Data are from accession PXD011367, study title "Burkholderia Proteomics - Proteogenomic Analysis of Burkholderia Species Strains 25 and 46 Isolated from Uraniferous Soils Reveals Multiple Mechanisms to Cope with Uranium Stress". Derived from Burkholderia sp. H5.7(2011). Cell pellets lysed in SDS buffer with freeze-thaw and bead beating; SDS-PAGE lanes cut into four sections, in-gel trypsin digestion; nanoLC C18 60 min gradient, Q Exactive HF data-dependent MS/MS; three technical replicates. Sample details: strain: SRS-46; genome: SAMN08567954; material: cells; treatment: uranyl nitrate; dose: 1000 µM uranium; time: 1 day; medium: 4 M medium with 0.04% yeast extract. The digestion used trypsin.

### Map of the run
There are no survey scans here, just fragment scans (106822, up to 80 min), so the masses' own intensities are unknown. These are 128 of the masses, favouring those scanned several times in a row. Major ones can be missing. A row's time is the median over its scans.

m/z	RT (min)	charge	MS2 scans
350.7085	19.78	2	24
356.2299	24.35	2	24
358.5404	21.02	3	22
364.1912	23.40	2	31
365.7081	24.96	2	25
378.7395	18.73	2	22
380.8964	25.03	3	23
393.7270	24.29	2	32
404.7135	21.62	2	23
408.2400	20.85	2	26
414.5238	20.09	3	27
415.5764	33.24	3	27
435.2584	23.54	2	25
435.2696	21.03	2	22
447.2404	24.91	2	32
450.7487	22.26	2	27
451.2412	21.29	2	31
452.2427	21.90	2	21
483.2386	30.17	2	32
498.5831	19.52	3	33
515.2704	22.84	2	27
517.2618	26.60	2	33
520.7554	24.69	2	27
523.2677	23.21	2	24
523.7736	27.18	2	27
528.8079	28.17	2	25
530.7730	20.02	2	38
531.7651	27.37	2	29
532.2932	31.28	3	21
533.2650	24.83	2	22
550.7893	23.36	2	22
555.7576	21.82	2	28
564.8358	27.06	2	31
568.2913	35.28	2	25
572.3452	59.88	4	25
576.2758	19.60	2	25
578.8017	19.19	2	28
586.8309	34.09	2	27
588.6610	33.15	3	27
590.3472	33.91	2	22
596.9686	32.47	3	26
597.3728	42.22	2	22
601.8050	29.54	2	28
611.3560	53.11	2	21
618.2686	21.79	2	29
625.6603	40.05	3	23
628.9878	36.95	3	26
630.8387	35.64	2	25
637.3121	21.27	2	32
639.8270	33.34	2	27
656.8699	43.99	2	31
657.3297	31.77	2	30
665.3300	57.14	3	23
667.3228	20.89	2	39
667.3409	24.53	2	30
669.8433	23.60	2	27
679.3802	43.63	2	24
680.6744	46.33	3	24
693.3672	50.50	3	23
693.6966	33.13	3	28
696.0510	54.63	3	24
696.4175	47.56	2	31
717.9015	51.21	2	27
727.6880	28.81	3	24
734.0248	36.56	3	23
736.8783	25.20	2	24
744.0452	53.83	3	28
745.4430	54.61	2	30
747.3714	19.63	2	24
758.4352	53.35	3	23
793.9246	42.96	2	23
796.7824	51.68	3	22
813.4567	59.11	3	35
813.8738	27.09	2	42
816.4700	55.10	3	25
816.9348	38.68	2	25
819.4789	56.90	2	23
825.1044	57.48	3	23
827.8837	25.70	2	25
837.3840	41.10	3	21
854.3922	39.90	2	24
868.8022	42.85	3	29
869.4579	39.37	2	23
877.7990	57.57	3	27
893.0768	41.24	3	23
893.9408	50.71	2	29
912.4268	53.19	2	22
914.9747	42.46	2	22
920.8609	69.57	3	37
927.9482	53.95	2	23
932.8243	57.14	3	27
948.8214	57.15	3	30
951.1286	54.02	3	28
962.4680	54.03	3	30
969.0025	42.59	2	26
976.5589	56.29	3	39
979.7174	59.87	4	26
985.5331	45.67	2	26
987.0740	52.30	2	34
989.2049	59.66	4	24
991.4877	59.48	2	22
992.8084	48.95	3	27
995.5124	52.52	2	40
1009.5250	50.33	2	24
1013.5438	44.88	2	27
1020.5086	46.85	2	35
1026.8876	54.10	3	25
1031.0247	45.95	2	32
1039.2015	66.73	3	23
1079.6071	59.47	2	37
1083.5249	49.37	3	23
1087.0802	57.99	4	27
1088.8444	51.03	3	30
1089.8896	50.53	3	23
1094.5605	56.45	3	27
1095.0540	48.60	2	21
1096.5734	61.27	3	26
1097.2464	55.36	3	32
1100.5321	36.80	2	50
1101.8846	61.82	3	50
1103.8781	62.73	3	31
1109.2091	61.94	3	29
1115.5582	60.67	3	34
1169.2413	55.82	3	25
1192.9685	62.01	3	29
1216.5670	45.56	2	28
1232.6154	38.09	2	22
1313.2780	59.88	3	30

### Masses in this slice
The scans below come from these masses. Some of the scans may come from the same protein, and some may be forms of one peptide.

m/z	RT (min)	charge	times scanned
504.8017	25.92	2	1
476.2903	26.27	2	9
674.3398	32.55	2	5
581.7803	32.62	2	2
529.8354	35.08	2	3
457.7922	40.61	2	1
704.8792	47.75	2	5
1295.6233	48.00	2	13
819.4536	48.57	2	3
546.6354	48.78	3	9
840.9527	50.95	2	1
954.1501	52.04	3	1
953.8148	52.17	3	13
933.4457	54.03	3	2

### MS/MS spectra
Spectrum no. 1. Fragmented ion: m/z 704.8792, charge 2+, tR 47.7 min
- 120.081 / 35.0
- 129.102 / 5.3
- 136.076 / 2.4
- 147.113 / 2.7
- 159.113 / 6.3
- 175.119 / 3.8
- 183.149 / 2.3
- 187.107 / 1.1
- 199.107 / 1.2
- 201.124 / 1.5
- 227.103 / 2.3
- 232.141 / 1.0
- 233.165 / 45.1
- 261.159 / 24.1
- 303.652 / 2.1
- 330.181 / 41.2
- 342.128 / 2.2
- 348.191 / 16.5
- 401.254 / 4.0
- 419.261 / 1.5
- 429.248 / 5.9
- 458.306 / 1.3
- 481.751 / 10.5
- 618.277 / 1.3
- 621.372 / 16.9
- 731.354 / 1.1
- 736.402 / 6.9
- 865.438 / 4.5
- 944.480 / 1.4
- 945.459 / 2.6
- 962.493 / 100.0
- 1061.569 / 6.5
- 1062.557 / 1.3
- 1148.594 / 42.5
Peptide call: FISVPEDYLLGR [99%]
From: DNA-directed RNA polymerase subunit beta (rpoB, A0A0J5VT28, Burkholderia cepacia)
Interpreted peaks:
120.081 → imm. F
136.076 → imm. Y
159.113 → internal SV-CO
175.119 → y1
187.107 → internal SV
199.107 → internal PE-CO
201.124 → internal IS
227.103 → internal PE
232.141 → y2
233.165 → a2
261.159 → b2
330.181 → b3-H2O
342.128 → internal PED
348.191 → b3
429.248 → b4-H2O
458.306 → y4
481.751 → y8++
618.277 → internal PEDYL
621.372 → y5
736.402 → y6
865.438 → y7
944.480 → y8-H2O
945.459 → y8-NH3
962.493 → y8
1061.569 → y9
1148.594 → y10

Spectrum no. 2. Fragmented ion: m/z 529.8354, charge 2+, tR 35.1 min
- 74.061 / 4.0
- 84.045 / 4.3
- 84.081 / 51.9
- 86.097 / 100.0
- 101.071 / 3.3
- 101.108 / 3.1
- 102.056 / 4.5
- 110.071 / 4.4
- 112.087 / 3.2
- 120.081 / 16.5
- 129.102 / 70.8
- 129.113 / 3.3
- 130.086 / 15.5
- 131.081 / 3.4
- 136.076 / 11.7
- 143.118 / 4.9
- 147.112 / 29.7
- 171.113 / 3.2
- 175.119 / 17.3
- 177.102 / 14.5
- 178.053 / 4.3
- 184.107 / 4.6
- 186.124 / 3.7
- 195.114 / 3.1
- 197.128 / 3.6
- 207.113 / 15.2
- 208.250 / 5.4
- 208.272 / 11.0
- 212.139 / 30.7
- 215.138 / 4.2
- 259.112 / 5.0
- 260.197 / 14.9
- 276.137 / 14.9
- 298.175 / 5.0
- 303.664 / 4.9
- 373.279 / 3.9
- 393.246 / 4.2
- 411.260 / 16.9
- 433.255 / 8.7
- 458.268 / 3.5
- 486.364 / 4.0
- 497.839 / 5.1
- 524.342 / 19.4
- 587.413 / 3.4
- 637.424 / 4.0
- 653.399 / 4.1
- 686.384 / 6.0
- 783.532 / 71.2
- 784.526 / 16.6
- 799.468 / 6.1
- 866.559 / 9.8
Peptide call: KM[+15.9949]PVTILLK [99%]
From: DNA-directed RNA polymerase subunit beta (rpoB, A0A0J5VT28, Burkholderia cepacia)
Interpreted peaks:
74.061 → imm. T
84.081 → imm. K-NH3
86.097 → imm. L/I
101.108 → a1
129.102 → y1-H2O
130.086 → y1-NH3
147.112 → y1
197.128 → internal PV
212.139 → b2-CH4SO
215.138 → internal TI
259.112 → b2-NH3
260.197 → y2
276.137 → b2
298.175 → internal PVT
373.279 → y3
411.260 → internal PVTI
486.364 → y4
497.839 → precursor-CH4SO++
524.342 → internal PVTIL
587.413 → y5
637.424 → internal PVTILL
686.384 → b6
783.532 → y7
799.468 → b7

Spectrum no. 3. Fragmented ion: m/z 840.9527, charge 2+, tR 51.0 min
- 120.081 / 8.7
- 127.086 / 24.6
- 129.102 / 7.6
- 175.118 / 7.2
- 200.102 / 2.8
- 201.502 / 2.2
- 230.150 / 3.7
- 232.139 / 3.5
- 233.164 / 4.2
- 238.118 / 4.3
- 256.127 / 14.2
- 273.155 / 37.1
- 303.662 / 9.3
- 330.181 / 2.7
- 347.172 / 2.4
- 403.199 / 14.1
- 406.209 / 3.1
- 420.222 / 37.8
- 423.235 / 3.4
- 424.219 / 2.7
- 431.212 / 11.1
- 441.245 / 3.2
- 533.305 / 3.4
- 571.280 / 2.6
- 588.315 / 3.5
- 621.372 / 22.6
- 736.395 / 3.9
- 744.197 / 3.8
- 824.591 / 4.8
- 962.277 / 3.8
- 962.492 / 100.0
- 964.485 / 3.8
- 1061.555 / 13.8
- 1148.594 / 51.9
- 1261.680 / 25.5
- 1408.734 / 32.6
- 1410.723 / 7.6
Compared with scan 1, the neutral mass is about 272.15 Da heavier. The peaks in common include scan 1's y1, y2, y5, y6, y8, y9 and y10. Moved by the same mass: that scan's b2 to 533.305 (b4 here).
Peptide call: TK[+43.0058]FISVPEDYLLGR [85%]; or none of these [15%]
From: DNA-directed RNA polymerase subunit beta (rpoB, A0A0J5VT28, Burkholderia cepacia)
Interpreted peaks:
120.081 → imm. F
175.118 → y1
232.139 → y2
256.127 → b2-NH3
273.155 → b2
403.199 → b3-NH3
420.222 → b3
424.219 → y7-H2O++
533.305 → b4
621.372 → y5
736.395 → y6
962.492 → y8
1061.555 → y9
1148.594 → y10
1261.680 → y11
1408.734 → y12

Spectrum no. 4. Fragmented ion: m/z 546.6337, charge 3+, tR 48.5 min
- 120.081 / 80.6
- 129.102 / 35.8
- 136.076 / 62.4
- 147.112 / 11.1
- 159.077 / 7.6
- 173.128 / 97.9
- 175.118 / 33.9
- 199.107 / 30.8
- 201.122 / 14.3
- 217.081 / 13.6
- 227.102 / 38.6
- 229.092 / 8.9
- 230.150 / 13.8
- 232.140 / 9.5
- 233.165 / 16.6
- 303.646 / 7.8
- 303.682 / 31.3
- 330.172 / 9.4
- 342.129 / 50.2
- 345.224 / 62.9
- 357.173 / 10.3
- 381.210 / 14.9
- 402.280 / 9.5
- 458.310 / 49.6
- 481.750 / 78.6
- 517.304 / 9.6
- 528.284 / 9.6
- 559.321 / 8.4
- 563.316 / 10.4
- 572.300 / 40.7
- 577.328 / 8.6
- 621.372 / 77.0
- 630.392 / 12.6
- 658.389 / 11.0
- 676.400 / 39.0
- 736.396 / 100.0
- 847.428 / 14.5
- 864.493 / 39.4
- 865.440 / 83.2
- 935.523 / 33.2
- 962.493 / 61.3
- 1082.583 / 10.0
Relative to scan 3, the neutral mass is about 43.01 Da lighter. Recurring here: that scan's y1, y2, y5, y6 and y8. Shifted by that mass: scan 3's b2 to 230.150.
Peptide call: TKFISVPEDYLLGR [99%]
From: DNA-directed RNA polymerase subunit beta (rpoB, A0A0J5VT28, Burkholderia cepacia)
Interpreted peaks:
120.081 → imm. F
136.076 → imm. Y
175.118 → y1
199.107 → internal PE-CO
227.102 → internal PE
230.150 → b2
232.140 → y2
342.129 → internal PED
345.224 → y3
458.310 → y4
481.750 → y8++
559.321 → b5-H2O
577.328 → b5
621.372 → y5
658.389 → b6-H2O
676.400 → b6
736.396 → y6
847.428 → y7-H2O
865.440 → y7
962.493 → y8
Probable co-eluting peptide: SLNNQFASFIDKVR, charge 3, m/z 546.96; its peaks: b2 201.122, y3 402.280, y4 517.304, y5 630.392, y7 864.493, y8 935.523

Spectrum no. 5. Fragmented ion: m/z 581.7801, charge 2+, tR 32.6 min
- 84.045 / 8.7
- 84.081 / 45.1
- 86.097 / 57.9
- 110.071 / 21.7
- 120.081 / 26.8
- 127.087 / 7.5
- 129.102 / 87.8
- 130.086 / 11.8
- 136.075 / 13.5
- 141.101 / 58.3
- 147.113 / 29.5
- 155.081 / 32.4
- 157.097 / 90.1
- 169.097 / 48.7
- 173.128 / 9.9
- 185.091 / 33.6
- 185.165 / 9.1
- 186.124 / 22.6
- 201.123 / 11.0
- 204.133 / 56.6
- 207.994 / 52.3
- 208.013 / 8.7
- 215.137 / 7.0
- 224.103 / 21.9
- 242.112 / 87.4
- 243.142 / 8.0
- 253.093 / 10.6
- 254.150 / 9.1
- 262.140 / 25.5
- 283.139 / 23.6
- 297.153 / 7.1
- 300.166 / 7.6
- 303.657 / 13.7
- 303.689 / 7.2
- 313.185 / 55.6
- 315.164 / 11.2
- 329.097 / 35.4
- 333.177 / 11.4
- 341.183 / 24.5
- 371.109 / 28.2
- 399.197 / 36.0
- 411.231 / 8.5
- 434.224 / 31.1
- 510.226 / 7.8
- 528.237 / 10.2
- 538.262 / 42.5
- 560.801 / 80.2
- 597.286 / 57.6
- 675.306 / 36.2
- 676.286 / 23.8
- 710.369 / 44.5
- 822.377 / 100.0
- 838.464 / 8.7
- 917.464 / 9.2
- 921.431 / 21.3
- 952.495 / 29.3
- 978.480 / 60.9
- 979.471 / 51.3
Peptide call: SPGVFFEHDK [99%]
From: DNA-directed RNA polymerase subunit beta (rpoB, A0A0J5VT28, Burkholderia cepacia)
Interpreted peaks:
84.045 → imm. E-H2O
84.081 → imm. K-NH3
110.071 → imm. H
120.081 → imm. F
129.102 → y1-H2O
130.086 → y1-NH3
147.113 → y1
157.097 → a2
185.091 → b2
224.103 → b3-H2O
242.112 → b3
254.150 → internal PGV
262.140 → y2
313.185 → a4
341.183 → b4
399.197 → y3
510.226 → y4-H2O
528.237 → y4
538.262 → y9++
675.306 → y5
822.377 → y6
921.431 → y7

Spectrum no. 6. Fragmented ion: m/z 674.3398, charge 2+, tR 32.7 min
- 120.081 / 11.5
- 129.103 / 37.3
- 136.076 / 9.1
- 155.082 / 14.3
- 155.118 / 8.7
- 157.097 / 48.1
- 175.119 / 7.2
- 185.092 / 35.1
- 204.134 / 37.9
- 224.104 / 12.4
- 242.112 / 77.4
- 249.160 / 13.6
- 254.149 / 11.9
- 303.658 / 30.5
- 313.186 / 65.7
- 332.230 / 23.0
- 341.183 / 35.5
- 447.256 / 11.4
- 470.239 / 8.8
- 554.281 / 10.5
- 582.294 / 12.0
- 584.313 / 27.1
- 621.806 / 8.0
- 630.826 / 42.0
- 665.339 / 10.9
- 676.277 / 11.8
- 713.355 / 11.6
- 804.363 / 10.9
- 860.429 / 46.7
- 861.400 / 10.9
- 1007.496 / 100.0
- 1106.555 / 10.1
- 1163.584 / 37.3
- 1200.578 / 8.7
Relative to scan 5, the neutral mass is about 185.12 Da heavier. Recurring here: that scan's b2, b3 and b4. Moved by the same mass: that scan's y1 to 332.230 (y3 here), y2 to 447.256 (y4 here), y3 to 584.313 (y5 here), y4 to 713.355 (y6 here), y5 to 860.429 (y7 here).
Peptide call: SPGVFFEHDKGK [99%]
From: DNA-directed RNA polymerase subunit beta (rpoB, A0A0J5VT28, Burkholderia cepacia)
Interpreted peaks:
120.081 → imm. F
129.103 → y1-H2O
155.082 → internal PG
157.097 → a2
185.092 → b2
204.134 → y2
224.104 → b3-H2O
242.112 → b3
254.149 → internal PGV
313.186 → a4
332.230 → y3
341.183 → b4
447.256 → y4
470.239 → b5-H2O
582.294 → y10++
584.313 → y5
621.806 → y11-H2O++
630.826 → y11++
665.339 → precursor-H2O++
713.355 → y6
860.429 → y7
1007.496 → y8
1106.555 → y9
1163.584 → y10

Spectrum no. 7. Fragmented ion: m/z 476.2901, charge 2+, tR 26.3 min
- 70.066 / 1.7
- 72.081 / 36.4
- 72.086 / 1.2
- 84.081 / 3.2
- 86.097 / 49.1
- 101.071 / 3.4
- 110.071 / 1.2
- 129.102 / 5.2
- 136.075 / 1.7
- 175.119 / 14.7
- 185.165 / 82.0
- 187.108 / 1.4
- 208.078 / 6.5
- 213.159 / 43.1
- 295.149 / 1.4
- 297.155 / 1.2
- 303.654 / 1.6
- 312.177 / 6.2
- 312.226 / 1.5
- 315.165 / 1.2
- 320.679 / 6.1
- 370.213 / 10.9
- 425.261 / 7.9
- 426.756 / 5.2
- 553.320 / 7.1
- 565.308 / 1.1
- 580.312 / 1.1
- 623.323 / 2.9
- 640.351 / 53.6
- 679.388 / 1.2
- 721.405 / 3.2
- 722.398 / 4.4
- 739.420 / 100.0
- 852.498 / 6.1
Peptide call: VIVSQLHR [99%]
From: DNA-directed RNA polymerase subunit beta (rpoB, A0A0J5VT28, Burkholderia cepacia)
Interpreted peaks:
72.081 → imm. V
86.097 → imm. L/I
101.071 → imm. Q
110.071 → imm. H
175.119 → y1
185.165 → a2
187.108 → internal VS
213.159 → b2
295.149 → y2-NH3
297.155 → internal VSQ-H2O
312.177 → y2
312.226 → b3
315.165 → internal VSQ
320.679 → y5++
370.213 → y6++
425.261 → y3
426.756 → y7++
553.320 → y4
623.323 → y5-NH3
640.351 → y5
721.405 → y6-H2O
722.398 → y6-NH3
739.420 → y6
852.498 → y7

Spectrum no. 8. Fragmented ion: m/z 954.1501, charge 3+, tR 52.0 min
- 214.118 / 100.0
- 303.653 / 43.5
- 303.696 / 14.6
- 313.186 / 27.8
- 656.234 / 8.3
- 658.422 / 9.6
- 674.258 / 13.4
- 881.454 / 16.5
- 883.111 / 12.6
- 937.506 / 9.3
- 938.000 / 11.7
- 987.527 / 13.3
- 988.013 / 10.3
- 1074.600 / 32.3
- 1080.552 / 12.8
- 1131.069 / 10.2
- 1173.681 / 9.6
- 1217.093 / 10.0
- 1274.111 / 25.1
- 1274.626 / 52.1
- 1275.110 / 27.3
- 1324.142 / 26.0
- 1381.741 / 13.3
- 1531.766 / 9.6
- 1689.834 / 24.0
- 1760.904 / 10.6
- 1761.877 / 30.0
Peptide call: NVVDGDTGEVIASAN[+0.9840]DEVTESVLEKLR [75%]; or none of these [25%]
From: DNA-directed RNA polymerase subunit beta (rpoB, A0A0J5VT28, Burkholderia cepacia), if the peptide is right
Interpreted peaks:
214.118 → b2
313.186 → b3
658.422 → y5
881.454 → y16++
938.000 → y17++
987.527 → y18++
1074.600 → y9
1080.552 → y20++
1131.069 → y21++
1173.681 → y10
1217.093 → y23++
1274.626 → y24++
1324.142 → y25++
1761.877 → y16

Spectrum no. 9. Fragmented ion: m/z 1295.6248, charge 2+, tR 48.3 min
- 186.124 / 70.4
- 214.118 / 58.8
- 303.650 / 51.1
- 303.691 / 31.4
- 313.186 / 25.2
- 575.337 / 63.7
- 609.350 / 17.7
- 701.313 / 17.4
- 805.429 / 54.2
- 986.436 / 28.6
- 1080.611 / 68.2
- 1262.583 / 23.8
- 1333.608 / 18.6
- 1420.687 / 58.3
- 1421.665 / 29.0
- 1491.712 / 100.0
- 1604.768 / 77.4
Peptide call: NVVDGDTGEVIASANDEVTESVLEK [90%]
From: DNA-directed RNA polymerase subunit beta (rpoB, A0A0J5VT28, Burkholderia cepacia)
Interpreted peaks:
186.124 → a2
214.118 → b2
313.186 → b3
575.337 → y5
701.313 → b7
805.429 → y7
986.436 → b10
1420.687 → y13
1491.712 → y14

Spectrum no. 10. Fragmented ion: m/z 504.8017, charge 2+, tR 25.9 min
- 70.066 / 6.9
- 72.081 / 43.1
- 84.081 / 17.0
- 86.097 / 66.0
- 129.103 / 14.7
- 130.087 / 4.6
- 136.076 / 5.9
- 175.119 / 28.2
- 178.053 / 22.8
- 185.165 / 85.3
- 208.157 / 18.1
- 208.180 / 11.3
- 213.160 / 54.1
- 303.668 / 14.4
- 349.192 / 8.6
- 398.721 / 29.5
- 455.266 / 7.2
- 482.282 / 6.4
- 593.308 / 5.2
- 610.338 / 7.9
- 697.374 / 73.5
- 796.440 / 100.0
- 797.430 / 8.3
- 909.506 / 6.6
Relative to scan 7, the neutral mass is about 57.02 Da heavier. Shared peaks include that scan's b2 and y1. Shifted by that mass, divided by the ion's charge: that scan's y3 to 482.282, y4 to 610.338, y5 to 697.374, y5++ to 349.192, y6 to 796.440.
Peptide call: VIVSQLH[+57.0215]R [75%]; or none of these [25%]
From: DNA-directed RNA polymerase subunit beta (rpoB, A0A0J5VT28, Burkholderia cepacia), if the peptide is right
Interpreted peaks:
72.081 → imm. V
86.097 → imm. L/I
175.119 → y1
185.165 → a2
213.160 → b2
349.192 → y5++
398.721 → y6++
455.266 → y7++
482.282 → y3
593.308 → y4-NH3
610.338 → y4
697.374 → y5
796.440 → y6

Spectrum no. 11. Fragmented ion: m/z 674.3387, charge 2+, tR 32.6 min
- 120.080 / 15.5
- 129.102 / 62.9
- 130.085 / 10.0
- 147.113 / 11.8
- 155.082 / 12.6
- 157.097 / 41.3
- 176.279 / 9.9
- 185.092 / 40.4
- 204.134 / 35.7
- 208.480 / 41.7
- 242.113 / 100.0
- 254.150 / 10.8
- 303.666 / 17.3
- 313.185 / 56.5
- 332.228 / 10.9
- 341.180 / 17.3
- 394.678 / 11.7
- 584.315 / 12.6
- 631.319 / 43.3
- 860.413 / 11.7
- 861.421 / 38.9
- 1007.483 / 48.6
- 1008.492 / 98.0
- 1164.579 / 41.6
The same precursor as scan 6 and at about the same time. Recurring here: that scan's b2, b3, b4, y2, y3, y5, y7 and y8.
Peptide call: SPGVFFEHDKGK [99%]
From: DNA-directed RNA polymerase subunit beta (rpoB, A0A0J5VT28, Burkholderia cepacia)
Interpreted peaks:
120.080 → imm. F
129.102 → y1-H2O
130.085 → y1-NH3
147.113 → y1
155.082 → internal PG
157.097 → a2
185.092 → b2
204.134 → y2
242.113 → b3
254.150 → internal PGV
313.185 → a4
332.228 → y3
341.180 → b4
584.315 → y5
860.413 → y7
1007.483 → y8

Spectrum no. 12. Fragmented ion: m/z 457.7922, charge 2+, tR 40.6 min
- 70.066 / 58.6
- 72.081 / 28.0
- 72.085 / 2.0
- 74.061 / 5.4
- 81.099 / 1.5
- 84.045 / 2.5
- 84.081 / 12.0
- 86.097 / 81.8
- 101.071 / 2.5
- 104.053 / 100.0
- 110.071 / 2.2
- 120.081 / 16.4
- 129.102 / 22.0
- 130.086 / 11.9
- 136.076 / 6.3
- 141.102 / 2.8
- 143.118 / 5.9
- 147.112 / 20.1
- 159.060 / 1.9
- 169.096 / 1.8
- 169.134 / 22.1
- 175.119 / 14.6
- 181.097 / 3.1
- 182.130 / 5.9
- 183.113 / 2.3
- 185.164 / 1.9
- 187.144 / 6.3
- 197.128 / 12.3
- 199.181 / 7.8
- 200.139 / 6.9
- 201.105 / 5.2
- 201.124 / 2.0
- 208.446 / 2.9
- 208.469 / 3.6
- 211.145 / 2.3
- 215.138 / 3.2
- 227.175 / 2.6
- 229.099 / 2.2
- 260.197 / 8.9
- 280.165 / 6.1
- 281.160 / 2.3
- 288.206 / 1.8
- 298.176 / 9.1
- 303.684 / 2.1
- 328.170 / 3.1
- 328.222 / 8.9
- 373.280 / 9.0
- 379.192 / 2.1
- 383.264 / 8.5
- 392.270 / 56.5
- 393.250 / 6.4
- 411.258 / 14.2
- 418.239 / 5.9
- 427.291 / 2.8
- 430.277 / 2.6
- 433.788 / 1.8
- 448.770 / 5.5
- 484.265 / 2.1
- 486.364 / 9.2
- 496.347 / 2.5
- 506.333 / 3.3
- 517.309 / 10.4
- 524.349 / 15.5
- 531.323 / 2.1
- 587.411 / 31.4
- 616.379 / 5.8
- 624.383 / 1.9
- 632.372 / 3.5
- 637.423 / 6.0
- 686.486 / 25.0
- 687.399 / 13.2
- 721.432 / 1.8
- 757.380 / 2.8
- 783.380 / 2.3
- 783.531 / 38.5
Compared with scan 2, the neutral mass is about 144.09 Da lighter. Recurring here: scan 2's y1, y2, y3, y4, y5 and y7.
Peptide call: MPVTILLK [99%]
From: DNA-directed RNA polymerase subunit beta (rpoB, A0A0J5VT28, Burkholderia cepacia)
Interpreted peaks:
70.066 → imm. P
72.081 → imm. V
74.061 → imm. T
84.081 → imm. K-NH3
86.097 → imm. L/I
104.053 → imm. M
129.102 → y1-H2O
130.086 → y1-NH3
147.112 → y1
169.134 → internal PV-CO
183.113 → internal VT-H2O
187.144 → internal TI-CO
197.128 → internal PV
199.181 → internal IL-CO
201.105 → a2
201.124 → internal VT
215.138 → internal TI
227.175 → internal IL
229.099 → b2
260.197 → y2
280.165 → internal PVT-H2O
298.176 → internal PVT
328.170 → b3
328.222 → internal TIL
373.280 → y3
383.264 → y7-H2O++
392.270 → y7++
411.258 → internal PVTI
427.291 → internal VTIL
486.364 → y4
587.411 → y5
637.423 → internal PVTILL
686.486 → y6
783.531 → y7

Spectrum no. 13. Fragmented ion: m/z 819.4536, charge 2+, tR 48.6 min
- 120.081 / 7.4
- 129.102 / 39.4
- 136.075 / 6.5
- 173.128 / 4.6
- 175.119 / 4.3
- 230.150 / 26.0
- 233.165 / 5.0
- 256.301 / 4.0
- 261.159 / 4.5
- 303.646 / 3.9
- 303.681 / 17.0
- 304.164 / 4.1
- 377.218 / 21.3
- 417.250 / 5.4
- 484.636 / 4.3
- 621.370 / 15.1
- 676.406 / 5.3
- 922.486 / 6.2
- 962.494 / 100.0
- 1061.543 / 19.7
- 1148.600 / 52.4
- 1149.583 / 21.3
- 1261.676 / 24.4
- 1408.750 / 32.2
The same neutral mass as scan 4, at another charge and at about the same time. Shared peaks include scan 4's b2, b6, y1, y5 and y8.
Peptide call: TKFISVPEDYLLGR [99%]
From: DNA-directed RNA polymerase subunit beta (rpoB, A0A0J5VT28, Burkholderia cepacia)
Interpreted peaks:
120.081 → imm. F
136.075 → imm. Y
175.119 → y1
230.150 → b2
233.165 → internal FI-CO
261.159 → internal FI
377.218 → b3
621.370 → y5
676.406 → b6
962.494 → y8
1148.600 → y10
1261.676 → y11
1408.750 → y12

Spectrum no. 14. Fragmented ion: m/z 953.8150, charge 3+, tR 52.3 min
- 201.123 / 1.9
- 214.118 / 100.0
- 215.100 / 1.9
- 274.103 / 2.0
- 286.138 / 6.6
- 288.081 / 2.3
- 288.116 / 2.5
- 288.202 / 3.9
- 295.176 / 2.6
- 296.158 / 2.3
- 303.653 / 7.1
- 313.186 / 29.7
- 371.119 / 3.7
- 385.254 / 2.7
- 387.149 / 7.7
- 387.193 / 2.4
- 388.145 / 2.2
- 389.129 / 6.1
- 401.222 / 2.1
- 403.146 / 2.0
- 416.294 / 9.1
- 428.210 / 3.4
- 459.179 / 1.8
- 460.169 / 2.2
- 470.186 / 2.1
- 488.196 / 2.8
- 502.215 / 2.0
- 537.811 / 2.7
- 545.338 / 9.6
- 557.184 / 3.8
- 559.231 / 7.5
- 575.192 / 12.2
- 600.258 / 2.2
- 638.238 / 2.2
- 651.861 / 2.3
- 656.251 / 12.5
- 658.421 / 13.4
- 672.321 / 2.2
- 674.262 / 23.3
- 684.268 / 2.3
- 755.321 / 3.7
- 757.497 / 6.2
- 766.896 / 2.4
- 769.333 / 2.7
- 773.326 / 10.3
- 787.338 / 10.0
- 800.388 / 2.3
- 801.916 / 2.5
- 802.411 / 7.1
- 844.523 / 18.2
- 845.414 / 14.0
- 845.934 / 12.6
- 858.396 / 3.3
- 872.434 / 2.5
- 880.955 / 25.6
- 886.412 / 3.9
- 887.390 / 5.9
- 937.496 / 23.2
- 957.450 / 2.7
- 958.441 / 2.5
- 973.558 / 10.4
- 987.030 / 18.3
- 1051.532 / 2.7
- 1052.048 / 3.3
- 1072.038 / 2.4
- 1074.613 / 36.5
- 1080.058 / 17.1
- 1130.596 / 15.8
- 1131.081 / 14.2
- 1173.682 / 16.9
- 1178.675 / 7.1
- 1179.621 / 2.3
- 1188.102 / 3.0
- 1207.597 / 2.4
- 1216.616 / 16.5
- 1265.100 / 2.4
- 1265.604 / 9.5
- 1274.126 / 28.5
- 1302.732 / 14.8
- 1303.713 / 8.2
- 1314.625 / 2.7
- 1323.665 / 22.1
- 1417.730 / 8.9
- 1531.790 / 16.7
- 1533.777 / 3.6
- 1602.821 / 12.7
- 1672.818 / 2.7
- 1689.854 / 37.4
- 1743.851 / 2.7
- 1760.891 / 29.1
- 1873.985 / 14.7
Compared with scan 9, the neutral mass is about 269.19 Da heavier. The peaks in common include scan 9's b2 and b3. Moved by the same mass: that scan's y5 to 844.523 (y7 here), y7 to 1074.613 (y9 here), y13 to 1689.854 (y15 here), y14 to 1760.891 (y16 here).
Peptide call: NVVDGDTGEVIASANDEVTESVLEKLR [99%]
From: DNA-directed RNA polymerase subunit beta (rpoB, A0A0J5VT28, Burkholderia cepacia)
Interpreted peaks:
201.123 → internal VT
214.118 → b2
215.100 → internal VD
274.103 → internal GDT
286.138 → internal GEV
288.081 → internal DGD
288.116 → internal TGE
288.202 → y2
295.176 → b3-H2O
296.158 → b3-NH3
313.186 → b3
387.149 → internal VDGD
388.145 → internal SAND
389.129 → internal DGDT
403.146 → internal DTGE
416.294 → y3
428.210 → b4
537.811 → y9++
545.338 → y4
600.258 → b6
651.861 → y11++
658.421 → y5
757.497 → y6
801.916 → y14++
844.523 → y7
872.434 → y16-NH3++
880.955 → y16++
887.390 → b9
937.496 → y17++
973.558 → y8
987.030 → y18++
1051.532 → y19++
1074.613 → y9
1080.058 → y20++
1130.596 → y21++
1173.682 → y10
1188.102 → y22++
1207.597 → y23-H2O++
1216.616 → y23++
1265.100 → y24-H2O++
1265.604 → y24-NH3++
1274.126 → y24++
1302.732 → y11
1323.665 → y25++
1417.730 → y12
1531.790 → y13
1602.821 → y14
1672.818 → y15-NH3
1689.854 → y15
1743.851 → y16-NH3
1760.891 → y16
1873.985 → y17

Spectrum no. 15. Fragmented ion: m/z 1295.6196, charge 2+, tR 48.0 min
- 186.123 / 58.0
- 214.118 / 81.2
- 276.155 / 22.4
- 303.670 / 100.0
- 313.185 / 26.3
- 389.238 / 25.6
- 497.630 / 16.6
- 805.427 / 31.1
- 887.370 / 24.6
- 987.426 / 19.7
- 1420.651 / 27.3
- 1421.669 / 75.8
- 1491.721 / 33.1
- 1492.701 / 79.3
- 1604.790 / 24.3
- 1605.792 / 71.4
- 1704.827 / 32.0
Same precursor as scan 9 and at about the same time. Recurring here: that scan's b2, b3, y7 and y14.
Peptide call: NVVDGDTGEVIASANDEVTESVLEK [90%]
From: DNA-directed RNA polymerase subunit beta (rpoB, A0A0J5VT28, Burkholderia cepacia)
Interpreted peaks:
186.123 → a2
214.118 → b2
276.155 → y2
313.185 → b3
389.238 → y3
805.427 → y7
887.370 → b9
1491.721 → y14
1604.790 → y15

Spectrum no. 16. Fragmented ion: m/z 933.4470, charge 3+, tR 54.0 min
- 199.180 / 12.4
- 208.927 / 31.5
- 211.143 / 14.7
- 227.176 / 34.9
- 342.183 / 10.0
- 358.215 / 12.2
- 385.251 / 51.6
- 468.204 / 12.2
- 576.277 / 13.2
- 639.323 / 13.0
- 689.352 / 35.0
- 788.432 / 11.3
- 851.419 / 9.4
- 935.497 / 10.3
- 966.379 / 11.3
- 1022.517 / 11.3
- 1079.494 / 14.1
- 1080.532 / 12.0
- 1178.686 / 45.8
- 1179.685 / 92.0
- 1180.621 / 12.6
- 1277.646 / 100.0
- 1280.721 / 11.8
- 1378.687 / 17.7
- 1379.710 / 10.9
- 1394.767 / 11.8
Peptide call: EQEVYMGELPLMTPTGSFVINGTER [45%]; or EQEVYMGEIPLMTPTGSFVINGTER [45%]
These differ only by I and L, which have the same mass.
From: DNA-directed RNA polymerase subunit beta (rpoB, A0A0J5VT28, Burkholderia cepacia)
Interpreted peaks for the first candidate:
342.183 → internal PLM
468.204 → b4-H2O
576.277 → y5
639.323 → y12++
689.352 → y6
788.432 → y7
851.419 → y16-H2O++
935.497 → y8
966.379 → b8
1022.517 → y9
1277.646 → y12
1378.687 → y13

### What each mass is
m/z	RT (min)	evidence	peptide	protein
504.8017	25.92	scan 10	VIVSQLH[+57.0215]R (uncertain)	rpoB, if the peptide is right
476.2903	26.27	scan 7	VIVSQLHR	rpoB
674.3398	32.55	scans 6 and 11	SPGVFFEHDKGK	rpoB
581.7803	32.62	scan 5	SPGVFFEHDK	rpoB
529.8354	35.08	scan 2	KM[+15.9949]PVTILLK	rpoB
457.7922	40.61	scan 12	MPVTILLK	rpoB
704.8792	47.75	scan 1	FISVPEDYLLGR	rpoB
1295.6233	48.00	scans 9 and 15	NVVDGDTGEVIASANDEVTESVLEK	rpoB
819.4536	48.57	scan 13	TKFISVPEDYLLGR	rpoB
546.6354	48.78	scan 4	TKFISVPEDYLLGR	rpoB
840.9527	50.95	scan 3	TK[+43.0058]FISVPEDYLLGR	rpoB
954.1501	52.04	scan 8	NVVDGDTGEVIASAN[+0.9840]DEVTESVLEKLR (uncertain)	rpoB, if the peptide is right
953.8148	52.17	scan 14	NVVDGDTGEVIASANDEVTESVLEKLR	rpoB
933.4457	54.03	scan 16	EQEVYMGELPLMTPTGSFVINGTER (I or L uncertain)	rpoB

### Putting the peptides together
- Scans 1, 2, 3, 4, 5, 6, 7, 9, 11, 12, 13, 14, 15 and 16: 10 peptides of DNA-directed RNA polymerase subunit beta (rpoB, A0A0J5VT28, Burkholderia cepacia). These scans cover residues 124-168, 208-216, 288-301 and 306-332 of its 1368 residues. Scans 8 and 10 may belong here too.